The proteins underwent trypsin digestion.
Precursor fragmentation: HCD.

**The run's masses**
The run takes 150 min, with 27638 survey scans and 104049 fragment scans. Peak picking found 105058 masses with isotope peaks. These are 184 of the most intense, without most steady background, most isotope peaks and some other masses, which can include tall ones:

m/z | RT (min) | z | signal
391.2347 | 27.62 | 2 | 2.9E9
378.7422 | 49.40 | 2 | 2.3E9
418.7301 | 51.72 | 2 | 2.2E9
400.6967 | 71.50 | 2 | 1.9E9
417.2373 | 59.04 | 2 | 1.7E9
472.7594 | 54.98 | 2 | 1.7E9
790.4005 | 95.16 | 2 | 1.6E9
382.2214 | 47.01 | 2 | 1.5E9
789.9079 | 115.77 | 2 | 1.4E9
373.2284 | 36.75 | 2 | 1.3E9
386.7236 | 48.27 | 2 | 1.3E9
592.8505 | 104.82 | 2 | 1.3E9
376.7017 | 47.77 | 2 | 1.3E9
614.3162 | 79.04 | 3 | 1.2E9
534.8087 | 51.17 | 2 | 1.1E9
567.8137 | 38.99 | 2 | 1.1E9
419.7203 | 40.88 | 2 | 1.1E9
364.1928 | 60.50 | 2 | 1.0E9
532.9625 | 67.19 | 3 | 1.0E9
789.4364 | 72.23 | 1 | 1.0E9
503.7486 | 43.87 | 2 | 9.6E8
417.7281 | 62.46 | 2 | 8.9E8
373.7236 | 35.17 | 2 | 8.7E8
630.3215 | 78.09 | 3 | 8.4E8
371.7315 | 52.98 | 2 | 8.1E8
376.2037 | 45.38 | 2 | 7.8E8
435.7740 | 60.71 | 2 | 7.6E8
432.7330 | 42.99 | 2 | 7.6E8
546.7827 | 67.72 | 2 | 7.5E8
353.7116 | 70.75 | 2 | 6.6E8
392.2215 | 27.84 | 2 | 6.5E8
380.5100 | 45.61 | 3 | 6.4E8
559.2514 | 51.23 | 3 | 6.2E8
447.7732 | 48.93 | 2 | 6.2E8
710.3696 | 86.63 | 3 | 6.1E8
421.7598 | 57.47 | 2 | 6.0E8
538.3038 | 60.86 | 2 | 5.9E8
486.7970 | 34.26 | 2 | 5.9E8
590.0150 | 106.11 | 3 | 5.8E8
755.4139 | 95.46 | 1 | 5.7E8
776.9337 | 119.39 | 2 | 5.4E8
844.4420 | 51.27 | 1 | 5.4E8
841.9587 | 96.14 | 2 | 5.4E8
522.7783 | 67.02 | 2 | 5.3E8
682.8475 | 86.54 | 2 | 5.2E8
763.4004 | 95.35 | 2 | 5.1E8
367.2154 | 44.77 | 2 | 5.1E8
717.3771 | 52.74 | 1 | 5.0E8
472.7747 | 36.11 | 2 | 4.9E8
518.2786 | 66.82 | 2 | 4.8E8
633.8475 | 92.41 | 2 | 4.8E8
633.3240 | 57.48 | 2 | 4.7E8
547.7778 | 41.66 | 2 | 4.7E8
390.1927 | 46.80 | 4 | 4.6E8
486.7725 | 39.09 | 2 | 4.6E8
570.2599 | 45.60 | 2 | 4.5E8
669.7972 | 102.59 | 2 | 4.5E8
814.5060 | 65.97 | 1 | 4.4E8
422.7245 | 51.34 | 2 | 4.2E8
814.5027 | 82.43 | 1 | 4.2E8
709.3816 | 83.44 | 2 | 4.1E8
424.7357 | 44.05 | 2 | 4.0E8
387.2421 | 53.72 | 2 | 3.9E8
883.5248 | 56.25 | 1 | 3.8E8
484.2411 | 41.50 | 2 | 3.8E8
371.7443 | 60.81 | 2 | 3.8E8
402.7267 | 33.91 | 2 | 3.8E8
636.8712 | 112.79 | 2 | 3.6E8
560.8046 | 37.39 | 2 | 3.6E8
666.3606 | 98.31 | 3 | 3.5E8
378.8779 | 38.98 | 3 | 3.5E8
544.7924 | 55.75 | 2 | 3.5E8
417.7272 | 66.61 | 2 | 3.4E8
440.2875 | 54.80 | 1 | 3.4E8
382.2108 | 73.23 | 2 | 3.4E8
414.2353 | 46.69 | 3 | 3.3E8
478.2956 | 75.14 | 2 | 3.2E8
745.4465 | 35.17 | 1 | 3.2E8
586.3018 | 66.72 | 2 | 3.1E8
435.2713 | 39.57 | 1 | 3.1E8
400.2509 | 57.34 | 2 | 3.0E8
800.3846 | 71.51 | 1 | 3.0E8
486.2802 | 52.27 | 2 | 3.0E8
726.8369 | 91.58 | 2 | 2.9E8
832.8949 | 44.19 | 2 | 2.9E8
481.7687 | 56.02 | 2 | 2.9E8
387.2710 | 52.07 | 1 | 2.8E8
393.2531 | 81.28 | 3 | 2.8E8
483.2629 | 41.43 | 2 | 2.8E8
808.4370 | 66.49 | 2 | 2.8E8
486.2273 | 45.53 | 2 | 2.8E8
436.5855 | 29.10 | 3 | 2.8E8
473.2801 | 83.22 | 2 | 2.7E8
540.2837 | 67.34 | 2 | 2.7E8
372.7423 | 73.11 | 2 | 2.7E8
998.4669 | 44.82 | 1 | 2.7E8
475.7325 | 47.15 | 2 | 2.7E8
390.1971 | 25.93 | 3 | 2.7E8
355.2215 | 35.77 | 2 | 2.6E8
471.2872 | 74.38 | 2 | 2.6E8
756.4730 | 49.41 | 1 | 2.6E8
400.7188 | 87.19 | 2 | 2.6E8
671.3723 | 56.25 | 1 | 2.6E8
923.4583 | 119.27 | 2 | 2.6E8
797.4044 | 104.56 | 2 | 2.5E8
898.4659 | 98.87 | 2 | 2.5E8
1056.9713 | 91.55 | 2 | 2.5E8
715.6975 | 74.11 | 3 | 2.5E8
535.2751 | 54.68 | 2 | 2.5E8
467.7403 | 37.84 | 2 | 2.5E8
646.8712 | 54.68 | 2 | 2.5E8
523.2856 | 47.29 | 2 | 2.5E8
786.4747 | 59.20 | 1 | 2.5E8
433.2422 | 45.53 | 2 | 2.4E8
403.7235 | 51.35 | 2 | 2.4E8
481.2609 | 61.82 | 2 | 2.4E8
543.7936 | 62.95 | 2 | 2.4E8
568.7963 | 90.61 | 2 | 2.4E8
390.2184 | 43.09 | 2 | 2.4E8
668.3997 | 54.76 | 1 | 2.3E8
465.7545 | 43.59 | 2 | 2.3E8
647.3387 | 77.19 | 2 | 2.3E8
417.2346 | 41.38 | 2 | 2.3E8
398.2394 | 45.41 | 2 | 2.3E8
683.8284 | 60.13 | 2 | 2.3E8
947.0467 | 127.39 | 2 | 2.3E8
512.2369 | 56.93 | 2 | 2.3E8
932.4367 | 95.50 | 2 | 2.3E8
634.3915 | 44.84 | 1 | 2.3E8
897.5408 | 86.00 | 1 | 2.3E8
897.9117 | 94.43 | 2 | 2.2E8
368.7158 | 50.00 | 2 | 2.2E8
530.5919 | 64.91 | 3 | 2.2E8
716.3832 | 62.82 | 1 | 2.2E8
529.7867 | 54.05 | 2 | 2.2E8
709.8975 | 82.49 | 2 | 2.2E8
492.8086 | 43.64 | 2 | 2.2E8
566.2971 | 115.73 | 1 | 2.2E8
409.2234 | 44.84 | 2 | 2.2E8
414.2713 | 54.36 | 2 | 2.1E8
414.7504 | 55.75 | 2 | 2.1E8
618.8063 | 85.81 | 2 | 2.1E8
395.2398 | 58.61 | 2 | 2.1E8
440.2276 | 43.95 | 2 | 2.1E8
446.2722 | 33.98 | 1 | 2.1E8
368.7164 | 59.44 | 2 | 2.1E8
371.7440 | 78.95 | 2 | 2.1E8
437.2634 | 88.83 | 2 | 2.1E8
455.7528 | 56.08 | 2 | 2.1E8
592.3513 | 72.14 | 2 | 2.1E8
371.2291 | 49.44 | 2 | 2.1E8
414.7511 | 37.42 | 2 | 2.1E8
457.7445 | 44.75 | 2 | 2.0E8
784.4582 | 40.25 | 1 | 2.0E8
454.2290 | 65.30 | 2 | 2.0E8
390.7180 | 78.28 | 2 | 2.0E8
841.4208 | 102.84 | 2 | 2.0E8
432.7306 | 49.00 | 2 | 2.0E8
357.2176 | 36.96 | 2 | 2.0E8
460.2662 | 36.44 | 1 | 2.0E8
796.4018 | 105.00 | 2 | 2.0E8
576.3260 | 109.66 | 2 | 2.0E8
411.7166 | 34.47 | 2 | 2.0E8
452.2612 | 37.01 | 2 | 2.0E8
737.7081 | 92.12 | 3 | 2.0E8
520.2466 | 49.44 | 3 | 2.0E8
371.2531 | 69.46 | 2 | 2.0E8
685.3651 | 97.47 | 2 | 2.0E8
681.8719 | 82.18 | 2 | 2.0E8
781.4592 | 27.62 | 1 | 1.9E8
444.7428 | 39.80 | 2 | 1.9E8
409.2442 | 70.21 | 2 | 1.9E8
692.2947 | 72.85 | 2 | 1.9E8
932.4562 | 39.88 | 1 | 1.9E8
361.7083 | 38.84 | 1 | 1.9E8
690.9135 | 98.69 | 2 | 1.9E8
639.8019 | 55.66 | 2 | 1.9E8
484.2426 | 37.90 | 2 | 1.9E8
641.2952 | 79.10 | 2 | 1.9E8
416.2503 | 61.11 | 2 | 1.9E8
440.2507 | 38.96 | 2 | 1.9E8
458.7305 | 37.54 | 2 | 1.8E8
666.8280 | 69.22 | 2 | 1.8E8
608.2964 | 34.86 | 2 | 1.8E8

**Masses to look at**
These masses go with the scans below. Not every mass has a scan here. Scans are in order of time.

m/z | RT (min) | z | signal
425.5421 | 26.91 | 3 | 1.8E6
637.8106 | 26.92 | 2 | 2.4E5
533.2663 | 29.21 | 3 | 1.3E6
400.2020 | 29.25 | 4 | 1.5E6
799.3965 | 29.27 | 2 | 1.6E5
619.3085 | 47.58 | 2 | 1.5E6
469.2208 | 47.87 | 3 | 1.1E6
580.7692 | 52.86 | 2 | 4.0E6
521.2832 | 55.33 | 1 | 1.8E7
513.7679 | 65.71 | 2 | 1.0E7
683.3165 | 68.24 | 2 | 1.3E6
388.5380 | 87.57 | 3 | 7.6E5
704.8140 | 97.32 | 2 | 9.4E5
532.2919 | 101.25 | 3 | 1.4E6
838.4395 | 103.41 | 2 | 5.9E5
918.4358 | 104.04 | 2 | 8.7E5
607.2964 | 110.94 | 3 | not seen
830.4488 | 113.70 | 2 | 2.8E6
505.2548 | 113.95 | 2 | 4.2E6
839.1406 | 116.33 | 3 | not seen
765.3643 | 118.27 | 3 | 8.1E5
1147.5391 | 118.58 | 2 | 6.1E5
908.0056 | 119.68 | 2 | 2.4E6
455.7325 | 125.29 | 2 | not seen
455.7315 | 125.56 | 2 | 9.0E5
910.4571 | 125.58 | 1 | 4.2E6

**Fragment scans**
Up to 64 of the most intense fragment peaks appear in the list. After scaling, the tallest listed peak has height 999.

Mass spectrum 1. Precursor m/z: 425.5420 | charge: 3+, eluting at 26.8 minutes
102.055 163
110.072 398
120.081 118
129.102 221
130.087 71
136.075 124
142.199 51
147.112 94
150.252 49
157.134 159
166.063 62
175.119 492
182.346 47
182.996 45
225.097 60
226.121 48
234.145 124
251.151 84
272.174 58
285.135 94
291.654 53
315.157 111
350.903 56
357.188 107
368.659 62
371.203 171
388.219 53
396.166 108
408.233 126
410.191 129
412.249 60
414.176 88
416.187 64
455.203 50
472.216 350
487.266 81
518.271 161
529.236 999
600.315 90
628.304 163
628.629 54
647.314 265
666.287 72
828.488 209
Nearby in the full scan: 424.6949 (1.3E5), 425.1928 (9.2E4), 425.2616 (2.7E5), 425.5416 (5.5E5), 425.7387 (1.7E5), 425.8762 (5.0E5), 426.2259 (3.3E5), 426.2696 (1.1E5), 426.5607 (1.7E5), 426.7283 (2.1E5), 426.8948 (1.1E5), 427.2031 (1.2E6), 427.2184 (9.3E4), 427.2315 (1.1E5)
Top hit: RAEDGVEFHSK (secure)
Assignments: imm(E) (102.055); imm(H) (110.072); imm(F) (120.081); y1-H2O (129.102); y1-NH3 (130.087); y1 (147.112); int. HS (225.097); y2 (234.145); int. FH (285.135); y5-H2O++ (315.157); b3 (357.188); y3 (371.203); int. EFH-H2O (396.166); int. EFH (414.176); b4 (472.216); y4 (518.271); b5 (529.236); b6 (628.304); y5 (647.314)

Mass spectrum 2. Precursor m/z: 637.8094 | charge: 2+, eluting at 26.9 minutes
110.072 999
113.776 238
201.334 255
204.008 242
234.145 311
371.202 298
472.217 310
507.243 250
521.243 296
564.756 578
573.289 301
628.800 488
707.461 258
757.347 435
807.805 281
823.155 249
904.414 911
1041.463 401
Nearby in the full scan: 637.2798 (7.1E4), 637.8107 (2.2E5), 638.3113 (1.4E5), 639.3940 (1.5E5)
The same neutral mass as scan 1, at another charge and at about the same time. Recurring here: that scan's b4, y2 and y3.
Top hit: RAEDGVEFHSK (secure)
Assignments: imm(H) (110.072); y2 (234.145); y3 (371.202); b4 (472.217); b9++ (521.243); b10++ (564.756); prec-H2O++ (628.800); b7 (757.347); b8 (904.414); b9 (1041.463)

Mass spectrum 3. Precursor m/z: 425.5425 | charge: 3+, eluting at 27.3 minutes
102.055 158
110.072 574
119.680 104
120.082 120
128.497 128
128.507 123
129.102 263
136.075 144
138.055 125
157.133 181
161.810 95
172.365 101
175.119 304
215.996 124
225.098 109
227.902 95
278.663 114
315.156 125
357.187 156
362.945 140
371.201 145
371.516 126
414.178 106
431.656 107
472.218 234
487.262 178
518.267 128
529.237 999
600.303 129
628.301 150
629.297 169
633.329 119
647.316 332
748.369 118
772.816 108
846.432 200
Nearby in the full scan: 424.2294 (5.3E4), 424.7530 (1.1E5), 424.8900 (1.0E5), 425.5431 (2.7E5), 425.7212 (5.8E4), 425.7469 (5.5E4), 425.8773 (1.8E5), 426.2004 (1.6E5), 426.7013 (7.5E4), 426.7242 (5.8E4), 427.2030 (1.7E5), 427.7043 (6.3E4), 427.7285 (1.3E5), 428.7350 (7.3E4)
Same precursor as scan 1. The peaks in common include scan 1's b3, b4, b5, b6, y3, y4 and y5.
Top hit: RAEDGVEFHSK (secure)
Assignments: imm(E) (102.055); imm(H) (110.072); imm(F) (120.082); y1-H2O (129.102); int. HS (225.098); y5-H2O++ (315.156); b3 (357.187); y3 (371.201); int. EFH (414.178); b4 (472.218); y4 (518.267); b5 (529.237); b6 (628.301); y5-H2O (629.297); y5 (647.316)

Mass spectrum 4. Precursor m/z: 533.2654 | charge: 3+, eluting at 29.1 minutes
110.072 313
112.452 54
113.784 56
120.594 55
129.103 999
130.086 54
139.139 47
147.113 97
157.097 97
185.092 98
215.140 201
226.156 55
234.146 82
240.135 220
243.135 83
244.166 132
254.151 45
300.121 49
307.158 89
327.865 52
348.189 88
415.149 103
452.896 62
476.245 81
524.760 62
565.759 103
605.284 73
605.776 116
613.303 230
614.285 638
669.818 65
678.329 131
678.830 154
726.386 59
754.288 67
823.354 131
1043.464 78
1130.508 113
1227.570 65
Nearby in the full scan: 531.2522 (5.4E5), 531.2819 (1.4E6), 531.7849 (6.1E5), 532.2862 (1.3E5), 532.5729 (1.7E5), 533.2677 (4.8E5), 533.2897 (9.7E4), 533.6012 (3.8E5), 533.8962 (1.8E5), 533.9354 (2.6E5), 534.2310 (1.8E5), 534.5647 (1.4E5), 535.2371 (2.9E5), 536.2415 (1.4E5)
Top hit: LEKPSDDSIHQNSK (secure)
Assignments: imm(H) (110.072); y1-H2O (129.103); y1-NH3 (130.086); y1 (147.113); int. PS-CO (157.097); int. PS (185.092); a2 (215.140); int. KP (226.156); y2 (234.146); b2 (243.135); int. PSD (300.121); y5++ (307.158); y3 (348.189); int. PSDD (415.149); y4 (476.245); y10++ (565.759); y11-H2O++ (605.284); y11-NH3++ (605.776); y5 (613.303); y11++ (614.285); y12-NH3++ (669.818); y12++ (678.329); y12++ 13C (678.830); y6 (726.386); y9 (1043.464); y10 (1130.508); y11 (1227.570)

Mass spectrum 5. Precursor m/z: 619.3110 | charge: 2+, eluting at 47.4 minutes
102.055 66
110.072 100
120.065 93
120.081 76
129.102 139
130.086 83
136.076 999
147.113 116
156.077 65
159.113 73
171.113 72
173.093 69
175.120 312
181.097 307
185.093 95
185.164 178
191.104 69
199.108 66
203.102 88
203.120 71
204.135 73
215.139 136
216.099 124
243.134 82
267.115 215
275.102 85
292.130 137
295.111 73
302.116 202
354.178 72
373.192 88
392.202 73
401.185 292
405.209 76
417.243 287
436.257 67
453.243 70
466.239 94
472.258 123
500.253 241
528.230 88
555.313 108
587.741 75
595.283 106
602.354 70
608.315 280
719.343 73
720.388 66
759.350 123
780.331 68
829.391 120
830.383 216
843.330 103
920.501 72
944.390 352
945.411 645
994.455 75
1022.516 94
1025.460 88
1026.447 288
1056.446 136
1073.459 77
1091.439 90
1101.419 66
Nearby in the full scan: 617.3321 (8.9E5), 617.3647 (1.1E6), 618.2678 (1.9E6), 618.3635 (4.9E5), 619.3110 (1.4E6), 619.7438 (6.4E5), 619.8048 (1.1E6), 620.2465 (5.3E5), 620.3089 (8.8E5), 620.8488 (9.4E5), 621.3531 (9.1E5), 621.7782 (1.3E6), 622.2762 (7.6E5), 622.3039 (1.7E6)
Top hit: TTADLQPQQVH (uncertain)
Assignments: imm(H) (110.072); y1 (156.077); b2-H2O (185.093); b2 (203.102); y5 (608.315); y6-NH3 (719.343)

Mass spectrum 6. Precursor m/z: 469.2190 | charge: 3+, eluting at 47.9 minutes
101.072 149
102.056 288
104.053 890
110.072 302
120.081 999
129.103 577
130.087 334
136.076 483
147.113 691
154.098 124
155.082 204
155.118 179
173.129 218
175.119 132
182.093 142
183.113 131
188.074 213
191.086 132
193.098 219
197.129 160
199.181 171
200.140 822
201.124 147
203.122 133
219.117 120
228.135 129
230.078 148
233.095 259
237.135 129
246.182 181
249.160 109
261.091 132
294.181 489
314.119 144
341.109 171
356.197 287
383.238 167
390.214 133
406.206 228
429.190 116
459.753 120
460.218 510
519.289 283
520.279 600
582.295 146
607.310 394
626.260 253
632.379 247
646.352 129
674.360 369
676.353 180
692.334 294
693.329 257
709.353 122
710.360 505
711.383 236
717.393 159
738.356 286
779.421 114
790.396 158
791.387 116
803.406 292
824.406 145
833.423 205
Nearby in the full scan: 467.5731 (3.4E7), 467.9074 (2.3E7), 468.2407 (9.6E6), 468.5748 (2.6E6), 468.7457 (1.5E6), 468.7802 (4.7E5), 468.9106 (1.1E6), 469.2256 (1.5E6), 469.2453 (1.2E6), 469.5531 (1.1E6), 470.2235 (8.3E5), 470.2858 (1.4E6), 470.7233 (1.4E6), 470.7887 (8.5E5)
Top hit: MEGGDLEYQHVK (secure)
Assignments: imm(Q) (101.072); imm(E) (102.056); imm(M) (104.053); imm(H) (110.072); y1-H2O (129.103); y1-NH3 (130.087); imm(Y) (136.076); y1 (147.113); int. GGD (230.078); a2 (233.095); y2 (246.182); b2 (261.091); y3 (383.238); int. YQH (429.190); y5 (674.360); y6 (803.406)

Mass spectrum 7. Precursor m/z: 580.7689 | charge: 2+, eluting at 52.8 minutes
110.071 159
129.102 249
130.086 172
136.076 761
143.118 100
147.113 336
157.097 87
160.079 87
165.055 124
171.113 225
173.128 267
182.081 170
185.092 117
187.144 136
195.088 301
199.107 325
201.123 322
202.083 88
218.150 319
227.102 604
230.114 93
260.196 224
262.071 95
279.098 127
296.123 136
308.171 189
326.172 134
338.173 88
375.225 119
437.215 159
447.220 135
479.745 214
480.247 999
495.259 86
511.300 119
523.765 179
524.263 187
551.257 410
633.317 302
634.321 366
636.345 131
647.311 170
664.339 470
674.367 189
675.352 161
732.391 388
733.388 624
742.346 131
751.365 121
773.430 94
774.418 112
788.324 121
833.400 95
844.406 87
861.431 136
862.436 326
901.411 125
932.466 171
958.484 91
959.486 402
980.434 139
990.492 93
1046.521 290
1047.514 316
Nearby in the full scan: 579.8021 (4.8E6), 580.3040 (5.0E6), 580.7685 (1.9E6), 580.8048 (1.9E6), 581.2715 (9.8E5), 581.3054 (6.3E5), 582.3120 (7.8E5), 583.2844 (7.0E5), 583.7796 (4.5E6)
Top hit: GHLENISNNY (secure)
Assignments: imm(H) (110.071); imm(Y) (136.076); y1 (182.081); b2 (195.088); y2-NH3 (279.098); y2 (296.123); b3 (308.171); b4 (437.215); b5 (551.257); a6 (636.345); b6-NH3 (647.311); b6 (664.339); b7 (751.365)

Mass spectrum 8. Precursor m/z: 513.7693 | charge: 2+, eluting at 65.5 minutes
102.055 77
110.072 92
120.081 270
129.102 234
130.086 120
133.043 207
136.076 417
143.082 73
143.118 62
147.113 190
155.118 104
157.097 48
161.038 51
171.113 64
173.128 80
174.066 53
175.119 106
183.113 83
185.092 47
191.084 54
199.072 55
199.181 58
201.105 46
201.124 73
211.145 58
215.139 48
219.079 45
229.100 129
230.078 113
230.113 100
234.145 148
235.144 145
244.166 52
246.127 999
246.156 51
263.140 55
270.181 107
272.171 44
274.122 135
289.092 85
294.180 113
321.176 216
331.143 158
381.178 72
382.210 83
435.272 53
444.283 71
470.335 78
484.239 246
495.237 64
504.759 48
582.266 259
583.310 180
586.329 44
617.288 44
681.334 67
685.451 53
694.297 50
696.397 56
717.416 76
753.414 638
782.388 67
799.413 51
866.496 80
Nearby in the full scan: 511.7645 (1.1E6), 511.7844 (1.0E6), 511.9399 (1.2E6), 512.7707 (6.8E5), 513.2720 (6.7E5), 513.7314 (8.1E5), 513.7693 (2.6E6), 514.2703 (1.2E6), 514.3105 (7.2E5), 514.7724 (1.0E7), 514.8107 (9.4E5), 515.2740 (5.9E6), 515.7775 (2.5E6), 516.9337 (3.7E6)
Top hit: C[Carbamidomethyl]LGLVYSSK (secure)
Assignments: y1-H2O (129.102); y1-NH3 (130.086); a1 (133.043); imm(Y) (136.076); int. LG-CO (143.118); y1 (147.113); int. LG (171.113); y2 (234.145); int. VY-CO (235.144); a2 (246.127); int. VY (263.140); int. GLV (270.181); b2 (274.122); y3 (321.176); b3 (331.143); y4 (484.239); prec-H2O++ (504.759); y5 (583.310); y6 (696.397); y7 (753.414); y8 (866.496)

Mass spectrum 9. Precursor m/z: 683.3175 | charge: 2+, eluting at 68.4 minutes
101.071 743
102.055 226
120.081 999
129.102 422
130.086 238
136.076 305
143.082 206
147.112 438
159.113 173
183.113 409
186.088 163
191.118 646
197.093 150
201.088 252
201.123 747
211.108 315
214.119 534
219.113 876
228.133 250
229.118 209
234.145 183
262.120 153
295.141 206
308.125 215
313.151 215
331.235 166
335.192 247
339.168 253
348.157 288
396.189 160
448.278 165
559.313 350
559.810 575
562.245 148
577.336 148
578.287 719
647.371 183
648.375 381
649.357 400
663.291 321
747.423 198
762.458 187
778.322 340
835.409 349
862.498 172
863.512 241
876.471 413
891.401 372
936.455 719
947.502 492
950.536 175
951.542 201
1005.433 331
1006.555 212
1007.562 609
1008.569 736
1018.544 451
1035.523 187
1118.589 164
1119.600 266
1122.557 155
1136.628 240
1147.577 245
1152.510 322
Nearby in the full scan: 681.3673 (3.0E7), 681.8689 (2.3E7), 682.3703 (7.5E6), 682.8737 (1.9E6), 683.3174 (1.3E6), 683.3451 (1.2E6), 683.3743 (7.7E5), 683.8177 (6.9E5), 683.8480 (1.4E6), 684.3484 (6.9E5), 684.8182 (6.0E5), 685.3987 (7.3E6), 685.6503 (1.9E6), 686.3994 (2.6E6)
Top hit: VNFNLDTGNEDK (secure)
Assignments: imm(E) (102.055); imm(F) (120.081); y1-H2O (129.102); y1-NH3 (130.086); y1 (147.112); b2-NH3 (197.093); b2 (214.119); y5 (562.245); y6 (663.291); y7 (778.322); y8 (891.401); y9 (1005.433); y10 (1152.510)

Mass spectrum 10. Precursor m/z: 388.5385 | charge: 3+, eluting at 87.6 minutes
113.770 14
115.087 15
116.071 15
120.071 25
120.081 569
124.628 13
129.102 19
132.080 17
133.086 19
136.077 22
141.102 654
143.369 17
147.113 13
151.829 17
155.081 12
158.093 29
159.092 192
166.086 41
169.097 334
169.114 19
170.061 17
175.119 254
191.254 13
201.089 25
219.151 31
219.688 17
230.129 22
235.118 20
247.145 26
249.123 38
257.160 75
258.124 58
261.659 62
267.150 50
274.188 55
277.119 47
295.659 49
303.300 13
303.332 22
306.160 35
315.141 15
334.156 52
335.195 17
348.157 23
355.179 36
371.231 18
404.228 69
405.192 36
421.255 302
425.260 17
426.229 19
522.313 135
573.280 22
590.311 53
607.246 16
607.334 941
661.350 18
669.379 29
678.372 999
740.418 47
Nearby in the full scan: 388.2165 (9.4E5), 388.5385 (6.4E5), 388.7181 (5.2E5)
Top hit: FFEAFPHLR (favoured)
Assignments: imm(F) (120.081); y1-NH3 (158.093); y1 (175.119); y4++ (261.659); a2 (267.150); y5++ (335.195); int. FEA (348.157); y3 (425.260); y7-H2O++ (426.229); y4 (522.313); y5 (669.379); y6 (740.418)

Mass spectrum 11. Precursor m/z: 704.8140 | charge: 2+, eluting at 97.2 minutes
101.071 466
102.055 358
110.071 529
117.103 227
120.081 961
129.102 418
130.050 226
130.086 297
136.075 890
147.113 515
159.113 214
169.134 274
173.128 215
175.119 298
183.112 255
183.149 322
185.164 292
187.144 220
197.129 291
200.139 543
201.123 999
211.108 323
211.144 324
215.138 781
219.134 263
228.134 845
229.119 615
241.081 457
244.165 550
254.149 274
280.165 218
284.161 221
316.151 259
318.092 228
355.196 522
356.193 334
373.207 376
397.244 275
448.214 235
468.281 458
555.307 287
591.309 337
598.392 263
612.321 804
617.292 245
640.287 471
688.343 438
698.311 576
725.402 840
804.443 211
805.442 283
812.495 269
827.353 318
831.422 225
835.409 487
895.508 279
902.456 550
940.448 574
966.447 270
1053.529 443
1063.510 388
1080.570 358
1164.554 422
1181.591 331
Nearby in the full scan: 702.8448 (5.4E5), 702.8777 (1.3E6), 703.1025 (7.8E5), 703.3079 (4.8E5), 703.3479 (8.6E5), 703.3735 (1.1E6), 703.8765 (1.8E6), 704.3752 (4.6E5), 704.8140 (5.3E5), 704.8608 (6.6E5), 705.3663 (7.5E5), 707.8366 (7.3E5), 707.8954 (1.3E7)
Top hit: [Acetyl]-SESPMFAANGMPK (secure)
Assignments: a1 (102.055); imm(F) (120.081); y1-H2O (129.102); b1 (130.050); y1-NH3 (130.086); y1 (147.113); b2-H2O (241.081); y2 (244.165); y12++ (640.287); y7 (688.343); y8 (835.409); y9 (966.447); y10 (1063.510)

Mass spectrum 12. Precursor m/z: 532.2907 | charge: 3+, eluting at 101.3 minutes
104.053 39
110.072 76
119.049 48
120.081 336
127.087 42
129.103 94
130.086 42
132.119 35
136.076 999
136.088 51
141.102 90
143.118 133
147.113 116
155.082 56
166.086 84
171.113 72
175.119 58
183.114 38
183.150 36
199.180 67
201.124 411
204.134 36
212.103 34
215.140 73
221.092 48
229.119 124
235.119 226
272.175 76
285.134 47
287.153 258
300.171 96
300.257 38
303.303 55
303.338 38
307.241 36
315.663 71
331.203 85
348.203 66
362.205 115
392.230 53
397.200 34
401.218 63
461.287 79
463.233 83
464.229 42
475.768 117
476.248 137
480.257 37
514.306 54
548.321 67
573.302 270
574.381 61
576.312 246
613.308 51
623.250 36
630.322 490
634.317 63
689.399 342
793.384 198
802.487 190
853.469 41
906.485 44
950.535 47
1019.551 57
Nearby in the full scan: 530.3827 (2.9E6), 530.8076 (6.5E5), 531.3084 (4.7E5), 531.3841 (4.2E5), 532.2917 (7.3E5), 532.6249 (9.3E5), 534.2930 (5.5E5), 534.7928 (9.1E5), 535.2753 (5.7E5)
Top hit: DLPHLLLYGPNGTGK (secure)
Assignments: imm(H) (110.072); int. GP-CO (127.087); y1-H2O (129.103); y1-NH3 (130.086); imm(Y) (136.076); y1 (147.113); int. GP (155.082); a2 (201.124); y2 (204.134); int. PN (212.103); int. YG (221.092); b2 (229.119); int. PH (235.119); y6++ (287.153); y7++ (315.663); int. LPH (348.203); y4 (362.205); y8++ (397.200); int. LPHL (461.287); b4 (463.233); y5 (476.248); a5 (548.321); y6 (573.302); b5 (576.312); y7 (630.322); b6 (689.399); y8 (793.384); b7 (802.487); y9 (906.485); y10 (1019.551)

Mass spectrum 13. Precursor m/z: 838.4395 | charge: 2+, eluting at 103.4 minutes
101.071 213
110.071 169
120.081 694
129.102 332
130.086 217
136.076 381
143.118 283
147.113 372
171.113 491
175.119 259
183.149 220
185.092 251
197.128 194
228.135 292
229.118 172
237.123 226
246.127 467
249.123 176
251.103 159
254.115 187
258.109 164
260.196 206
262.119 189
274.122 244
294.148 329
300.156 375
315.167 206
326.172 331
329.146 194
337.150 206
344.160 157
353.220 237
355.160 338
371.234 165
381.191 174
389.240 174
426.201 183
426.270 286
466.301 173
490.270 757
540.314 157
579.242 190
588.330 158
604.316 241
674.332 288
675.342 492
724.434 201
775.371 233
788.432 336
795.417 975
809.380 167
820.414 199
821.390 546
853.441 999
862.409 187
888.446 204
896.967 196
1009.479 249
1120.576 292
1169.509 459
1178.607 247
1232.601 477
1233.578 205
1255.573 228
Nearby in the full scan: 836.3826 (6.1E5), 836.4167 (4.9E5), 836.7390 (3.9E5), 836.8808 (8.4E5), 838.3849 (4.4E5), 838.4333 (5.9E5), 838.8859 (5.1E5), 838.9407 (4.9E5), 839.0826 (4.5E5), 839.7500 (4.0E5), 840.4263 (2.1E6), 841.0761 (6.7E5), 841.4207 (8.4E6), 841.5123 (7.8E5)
Top hit: AVEFAEQLLANPVM[Oxidation]K (secure)
Assignments: imm(Q) (101.071); imm(F) (120.081); y1-H2O (129.102); y1-NH3 (130.086); a2 (143.118); y1 (147.113); b2 (171.113); y2 (294.148); b3 (300.156); int. AEQ (329.146); y4-CH4SO (426.270); y4 (490.270); y5-CH4SO (540.314); y5 (604.316); y6 (675.342); y7-CH4SO (724.434); b7 (775.371); y7 (788.432); b8 (888.446)

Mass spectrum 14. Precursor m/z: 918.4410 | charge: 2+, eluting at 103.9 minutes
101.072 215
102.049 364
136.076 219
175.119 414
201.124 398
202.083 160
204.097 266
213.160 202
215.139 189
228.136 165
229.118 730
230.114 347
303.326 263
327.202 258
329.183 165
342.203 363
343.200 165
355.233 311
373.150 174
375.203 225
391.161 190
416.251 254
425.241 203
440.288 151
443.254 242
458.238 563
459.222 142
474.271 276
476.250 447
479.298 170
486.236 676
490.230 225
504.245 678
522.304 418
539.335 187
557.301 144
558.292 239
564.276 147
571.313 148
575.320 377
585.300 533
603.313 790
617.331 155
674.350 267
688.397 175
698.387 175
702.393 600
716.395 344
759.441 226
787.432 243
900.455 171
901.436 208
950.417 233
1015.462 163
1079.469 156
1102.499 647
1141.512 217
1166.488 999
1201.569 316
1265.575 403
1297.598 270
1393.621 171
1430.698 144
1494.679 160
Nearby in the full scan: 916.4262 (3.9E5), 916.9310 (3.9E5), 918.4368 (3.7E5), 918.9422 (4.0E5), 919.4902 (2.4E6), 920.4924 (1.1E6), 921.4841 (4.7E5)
Top hit: DLLTQVSEEQEM[Oxidation]ELR (secure)
Assignments: imm(Q) (101.072); y1 (175.119); a2 (201.124); b2 (229.118); int. TQV (329.183); b3 (342.203); int. LTQ (343.200); b4-H2O (425.241); b4 (443.254); y4 (564.276); b5 (571.313); y7 (950.417); y8 (1079.469); y9-CH4SO (1102.499); y9 (1166.488); y10-CH4SO (1201.569); y10 (1265.575); y11 (1393.621); y12 (1494.679)

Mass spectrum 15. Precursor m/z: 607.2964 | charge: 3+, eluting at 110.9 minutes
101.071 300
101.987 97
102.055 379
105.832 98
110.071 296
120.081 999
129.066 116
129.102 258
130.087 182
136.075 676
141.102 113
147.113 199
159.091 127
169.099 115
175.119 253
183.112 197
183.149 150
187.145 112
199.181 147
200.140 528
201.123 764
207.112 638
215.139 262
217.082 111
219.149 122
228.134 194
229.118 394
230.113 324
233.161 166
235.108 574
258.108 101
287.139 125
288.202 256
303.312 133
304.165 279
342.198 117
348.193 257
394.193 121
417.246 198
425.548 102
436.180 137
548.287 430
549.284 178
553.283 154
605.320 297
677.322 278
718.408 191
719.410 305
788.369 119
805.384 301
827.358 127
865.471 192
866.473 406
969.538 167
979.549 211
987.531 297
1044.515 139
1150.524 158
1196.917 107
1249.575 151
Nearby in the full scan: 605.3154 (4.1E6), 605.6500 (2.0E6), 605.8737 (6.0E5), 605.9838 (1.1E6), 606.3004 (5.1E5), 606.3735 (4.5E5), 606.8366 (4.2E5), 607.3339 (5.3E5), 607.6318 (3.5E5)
Relative to scan 14, this peptide measures about 16.00 Da lighter. The peaks in common include scan 14's b2, b3 and y1. Moved by the same mass: scan 14's y4 to 548.287, y10 to 1249.575.
Top hit: DLLTQVSEEQEMELR (secure)
Assignments: imm(Q) (101.071); imm(E) (102.055); y1 (175.119); a2 (201.123); b2 (229.118); y2 (288.202); b3 (342.198); y6-H2O++ (394.193); y3 (417.246); y4 (548.287); y5 (677.322); y6-NH3 (788.369); y6 (805.384); y9 (1150.524); y10 (1249.575)

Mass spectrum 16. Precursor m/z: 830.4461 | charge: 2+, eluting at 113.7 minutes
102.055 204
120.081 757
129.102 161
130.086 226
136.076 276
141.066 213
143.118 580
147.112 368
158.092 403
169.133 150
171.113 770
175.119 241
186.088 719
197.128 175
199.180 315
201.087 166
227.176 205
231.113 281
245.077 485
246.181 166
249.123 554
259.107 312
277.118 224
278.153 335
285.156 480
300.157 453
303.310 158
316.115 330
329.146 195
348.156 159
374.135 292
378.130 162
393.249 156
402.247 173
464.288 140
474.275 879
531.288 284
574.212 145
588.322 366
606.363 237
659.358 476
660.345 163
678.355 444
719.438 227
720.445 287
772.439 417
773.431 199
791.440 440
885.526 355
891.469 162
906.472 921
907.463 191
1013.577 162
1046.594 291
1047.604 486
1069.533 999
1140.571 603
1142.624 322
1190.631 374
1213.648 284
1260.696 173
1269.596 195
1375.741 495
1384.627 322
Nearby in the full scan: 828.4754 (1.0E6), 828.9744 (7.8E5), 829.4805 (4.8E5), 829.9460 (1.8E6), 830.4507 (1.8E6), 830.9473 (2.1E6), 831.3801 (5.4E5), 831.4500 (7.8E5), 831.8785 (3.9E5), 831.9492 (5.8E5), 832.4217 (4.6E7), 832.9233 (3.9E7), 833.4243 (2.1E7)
Relative to scan 13, this peptide measures about 15.99 Da lighter. The peaks in common include that scan's b2, b3 and y1. Shifted by that mass: that scan's y2 to 278.153, y4 to 474.275, y5 to 588.322, y6 to 659.358, y7 to 772.439.
Top hit: AVEFAEQLLANPVMK (secure)
Assignments: imm(E) (102.055); imm(F) (120.081); y1-H2O (129.102); y1-NH3 (130.086); a2 (143.118); y1 (147.112); b2 (171.113); y2 (278.153); b3 (300.157); int. AEQ (329.146); int. EFA (348.156); y4 (474.275); y5 (588.322); y6 (659.358); y7 (772.439); y8 (885.526); y9 (1013.577); y10 (1142.624); y11 (1213.648)

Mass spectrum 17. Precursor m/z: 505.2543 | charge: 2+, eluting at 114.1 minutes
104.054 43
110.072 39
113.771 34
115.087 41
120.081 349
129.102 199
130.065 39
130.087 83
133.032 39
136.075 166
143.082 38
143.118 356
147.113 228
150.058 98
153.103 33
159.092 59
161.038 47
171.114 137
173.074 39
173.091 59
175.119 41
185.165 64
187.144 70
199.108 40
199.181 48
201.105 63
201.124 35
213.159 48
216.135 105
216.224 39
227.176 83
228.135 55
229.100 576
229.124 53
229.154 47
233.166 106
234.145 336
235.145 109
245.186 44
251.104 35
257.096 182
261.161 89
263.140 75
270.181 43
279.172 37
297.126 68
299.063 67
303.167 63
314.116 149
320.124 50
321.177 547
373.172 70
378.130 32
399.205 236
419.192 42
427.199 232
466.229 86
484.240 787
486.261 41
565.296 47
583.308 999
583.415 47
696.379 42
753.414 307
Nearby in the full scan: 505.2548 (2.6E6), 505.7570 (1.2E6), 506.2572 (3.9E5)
Compared with scan 8, the neutral mass is about 17.03 Da lighter. The peaks in common include scan 8's y1, y2, y3, y4, y5 and y7. Moved by the same mass: that scan's b2 to 257.096, b3 to 314.116.
Top hit: C[Pyro-carbamidomethyl]LGLVYSSK (favoured)
Assignments: y1-H2O (129.102); y1-NH3 (130.087); imm(Y) (136.075); int. LG-CO (143.118); y1 (147.113); int. LG (171.114); int. LV-CO (185.165); int. LV (213.159); y2-H2O (216.135); a2 (229.100); y2 (234.145); int. VY-CO (235.145); int. YS (251.104); b2 (257.096); int. VY (263.140); int. GLV (270.181); y3-H2O (303.167); b3 (314.116); y3 (321.177); a4 (399.205); b4 (427.199); y4-H2O (466.229); y4 (484.240); y5-H2O (565.296); y5 (583.308); y7 (753.414)

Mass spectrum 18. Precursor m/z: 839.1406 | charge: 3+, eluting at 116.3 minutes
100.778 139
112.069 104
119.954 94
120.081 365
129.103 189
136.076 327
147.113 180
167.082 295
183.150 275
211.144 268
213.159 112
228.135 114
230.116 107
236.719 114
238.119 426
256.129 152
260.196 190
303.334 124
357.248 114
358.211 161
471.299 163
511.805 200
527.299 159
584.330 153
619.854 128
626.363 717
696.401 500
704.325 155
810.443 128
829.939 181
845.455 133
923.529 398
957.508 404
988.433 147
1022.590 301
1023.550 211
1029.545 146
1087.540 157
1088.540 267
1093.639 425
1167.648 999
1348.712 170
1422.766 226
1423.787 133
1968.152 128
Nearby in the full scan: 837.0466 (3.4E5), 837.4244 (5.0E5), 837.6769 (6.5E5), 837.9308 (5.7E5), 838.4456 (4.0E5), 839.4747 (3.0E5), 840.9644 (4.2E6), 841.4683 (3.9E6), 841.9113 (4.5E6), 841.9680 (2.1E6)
Top hit: YIIHVPTVVAPSAPIFNPQNPLK (secure)
Assignments: imm(F) (120.081); y1-H2O (129.103); imm(Y) (136.076); y1 (147.113); int. PI-CO (183.150); int. PI (211.144); int. APS-H2O (238.119); int. APS (256.129); y2 (260.196); y3 (357.248); int. PIF (358.211); y4 (471.299); b9++ (511.805); b4 (527.299); y10++ (584.330); y11++ (619.854); b5 (626.363); y6 (696.401); y7 (810.443); b8 (923.529); y8 (957.508); b9 (1022.590); b10 (1093.639); y10 (1167.648); y13 (1422.766)

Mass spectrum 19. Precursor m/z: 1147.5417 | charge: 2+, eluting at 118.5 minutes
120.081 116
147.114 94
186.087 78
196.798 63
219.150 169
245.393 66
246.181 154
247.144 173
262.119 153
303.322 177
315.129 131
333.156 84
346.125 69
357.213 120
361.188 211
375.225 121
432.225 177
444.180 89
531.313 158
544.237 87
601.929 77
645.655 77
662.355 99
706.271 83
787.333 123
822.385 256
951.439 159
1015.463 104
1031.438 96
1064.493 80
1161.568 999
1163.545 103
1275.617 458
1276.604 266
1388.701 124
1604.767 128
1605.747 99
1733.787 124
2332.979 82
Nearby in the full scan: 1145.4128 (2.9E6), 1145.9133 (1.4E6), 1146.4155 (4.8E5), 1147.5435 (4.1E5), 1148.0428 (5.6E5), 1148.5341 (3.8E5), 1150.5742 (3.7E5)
Top hit: VFNAEEDTLNPLEC[Carbamidomethyl]MGVEVK (secure)
Assignments: imm(F) (120.081); y1 (147.114); int. NA (186.087); a2 (219.150); y2 (246.181); b2 (247.144); int. FN (262.119); int. NAE (315.129); int. FNA (333.156); int. EDT (346.125); y3-H2O (357.213); b3 (361.188); y3 (375.225); b4 (432.225); y5 (531.313); b5-NH3 (544.237); y6 (662.355); b7-H2O (787.333); y7 (822.385); y8 (951.439); y18-H2O++ (1015.463); y10 (1161.568); y11 (1275.617); y12 (1388.701); y14 (1604.767); y15 (1733.787)

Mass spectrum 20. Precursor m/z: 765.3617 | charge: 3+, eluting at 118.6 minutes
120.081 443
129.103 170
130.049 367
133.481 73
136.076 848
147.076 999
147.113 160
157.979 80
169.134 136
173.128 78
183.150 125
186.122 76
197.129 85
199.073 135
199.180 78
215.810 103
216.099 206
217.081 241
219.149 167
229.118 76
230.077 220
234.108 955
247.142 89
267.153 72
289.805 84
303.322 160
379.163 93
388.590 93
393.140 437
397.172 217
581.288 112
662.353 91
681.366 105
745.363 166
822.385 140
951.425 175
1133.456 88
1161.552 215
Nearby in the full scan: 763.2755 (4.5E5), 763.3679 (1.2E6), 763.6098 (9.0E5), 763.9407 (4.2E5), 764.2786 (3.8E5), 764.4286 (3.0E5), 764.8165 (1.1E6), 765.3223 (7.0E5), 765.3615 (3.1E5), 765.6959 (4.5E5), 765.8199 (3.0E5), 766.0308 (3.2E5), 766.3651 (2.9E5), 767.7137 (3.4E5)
The same neutral mass as scan 19, at another charge and at about the same time. The peaks in common include scan 19's b2, y1, y6, y7, y8 and y10.
Top hit: VFNAEEDTLNPLEC[Carbamidomethyl]MGVEVK (probable)
Assignments: imm(F) (120.081); y1-H2O (129.103); y1 (147.113); a2 (219.149); b2 (247.142); y10++ (581.288); y6 (662.353); y13++ (745.363); y7 (822.385); y8 (951.425); y10 (1161.552)

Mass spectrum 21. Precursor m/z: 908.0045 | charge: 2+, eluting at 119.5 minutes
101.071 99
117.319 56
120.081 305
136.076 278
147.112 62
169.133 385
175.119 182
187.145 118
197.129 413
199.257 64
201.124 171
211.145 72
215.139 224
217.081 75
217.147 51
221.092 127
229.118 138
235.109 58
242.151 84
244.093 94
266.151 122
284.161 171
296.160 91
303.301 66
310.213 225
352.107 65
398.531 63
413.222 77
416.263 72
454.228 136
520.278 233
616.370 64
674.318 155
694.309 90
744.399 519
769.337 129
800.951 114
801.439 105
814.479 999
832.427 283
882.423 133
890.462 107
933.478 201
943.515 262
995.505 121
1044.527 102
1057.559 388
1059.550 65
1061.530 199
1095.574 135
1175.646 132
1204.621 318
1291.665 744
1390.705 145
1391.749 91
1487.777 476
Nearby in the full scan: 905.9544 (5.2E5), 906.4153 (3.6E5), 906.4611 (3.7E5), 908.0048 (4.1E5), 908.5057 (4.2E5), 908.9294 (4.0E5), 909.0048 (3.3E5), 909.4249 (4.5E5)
Top hit: LTLPVSFNEPTSLLQR (secure)
Assignments: imm(Q) (101.071); imm(F) (120.081); y1 (175.119); a2 (187.145); b2-H2O (197.129); int. SL (201.124); int. LP (211.145); b2 (215.139); int. SF (235.109); int. LQ (242.151); int. NE (244.093); int. PVS-H2O (266.151); int. PVS (284.161); b3-H2O (310.213); y3 (416.263); y9-H2O++ (520.278); y5 (616.370); int. PVSFNE (674.318); y13++ (744.399); y14++ (800.951); y7 (814.479); y8 (943.515); y9 (1057.559); y10 (1204.621); y11 (1291.665); y12 (1390.705); y13 (1487.777)

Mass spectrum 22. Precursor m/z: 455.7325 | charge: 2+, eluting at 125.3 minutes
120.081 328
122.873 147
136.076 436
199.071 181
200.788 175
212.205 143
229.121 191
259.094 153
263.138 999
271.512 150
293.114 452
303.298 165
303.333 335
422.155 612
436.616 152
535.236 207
Top hit: YEELIPF (probable)
Assignments: imm(F) (120.081); imm(Y) (136.076); int. EE (259.094); y2 (263.138); b2 (293.114); b3 (422.155); b4 (535.236)

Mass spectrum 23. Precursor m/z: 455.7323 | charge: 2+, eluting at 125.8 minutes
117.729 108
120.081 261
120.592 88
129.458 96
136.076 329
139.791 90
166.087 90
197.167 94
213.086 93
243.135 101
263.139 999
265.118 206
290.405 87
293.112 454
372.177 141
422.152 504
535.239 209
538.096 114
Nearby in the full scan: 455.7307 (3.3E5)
The same precursor as scan 22. The peaks in common include that scan's b2, b3, b4 and y2.
Top hit: YEELIPF (secure)
Assignments: imm(F) (120.081); imm(Y) (136.076); y1 (166.087); int. EL (243.135); y2 (263.139); a2 (265.118); b2 (293.112); int. EEL (372.177); b3 (422.152); b4 (535.239)

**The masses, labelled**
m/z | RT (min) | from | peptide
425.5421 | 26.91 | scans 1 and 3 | RAEDGVEFHSK
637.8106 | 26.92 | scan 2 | RAEDGVEFHSK
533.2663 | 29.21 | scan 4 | LEKPSDDSIHQNSK
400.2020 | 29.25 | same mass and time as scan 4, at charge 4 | LEKPSDDSIHQNSK
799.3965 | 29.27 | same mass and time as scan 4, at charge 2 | LEKPSDDSIHQNSK
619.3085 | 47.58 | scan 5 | TTADLQPQQVH (uncertain)
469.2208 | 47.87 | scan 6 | MEGGDLEYQHVK
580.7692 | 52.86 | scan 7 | GHLENISNNY
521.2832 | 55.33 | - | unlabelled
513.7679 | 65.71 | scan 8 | C[Carbamidomethyl]LGLVYSSK
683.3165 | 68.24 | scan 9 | VNFNLDTGNEDK
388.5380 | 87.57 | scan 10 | FFEAFPHLR (uncertain)
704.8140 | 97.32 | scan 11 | [Acetyl]-SESPMFAANGMPK
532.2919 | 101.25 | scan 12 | DLPHLLLYGPNGTGK
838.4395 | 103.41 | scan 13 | AVEFAEQLLANPVM[Oxidation]K
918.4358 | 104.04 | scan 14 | DLLTQVSEEQEM[Oxidation]ELR
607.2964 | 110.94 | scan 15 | DLLTQVSEEQEMELR
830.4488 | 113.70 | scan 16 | AVEFAEQLLANPVMK
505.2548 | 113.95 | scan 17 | C[Pyro-carbamidomethyl]LGLVYSSK (uncertain)
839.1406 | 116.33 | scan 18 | YIIHVPTVVAPSAPIFNPQNPLK
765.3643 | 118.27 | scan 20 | VFNAEEDTLNPLEC[Carbamidomethyl]MGVEVK
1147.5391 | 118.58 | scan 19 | VFNAEEDTLNPLEC[Carbamidomethyl]MGVEVK
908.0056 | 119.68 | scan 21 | LTLPVSFNEPTSLLQR
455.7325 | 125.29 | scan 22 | YEELIPF
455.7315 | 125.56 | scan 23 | YEELIPF
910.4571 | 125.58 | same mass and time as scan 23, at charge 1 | YEELIPF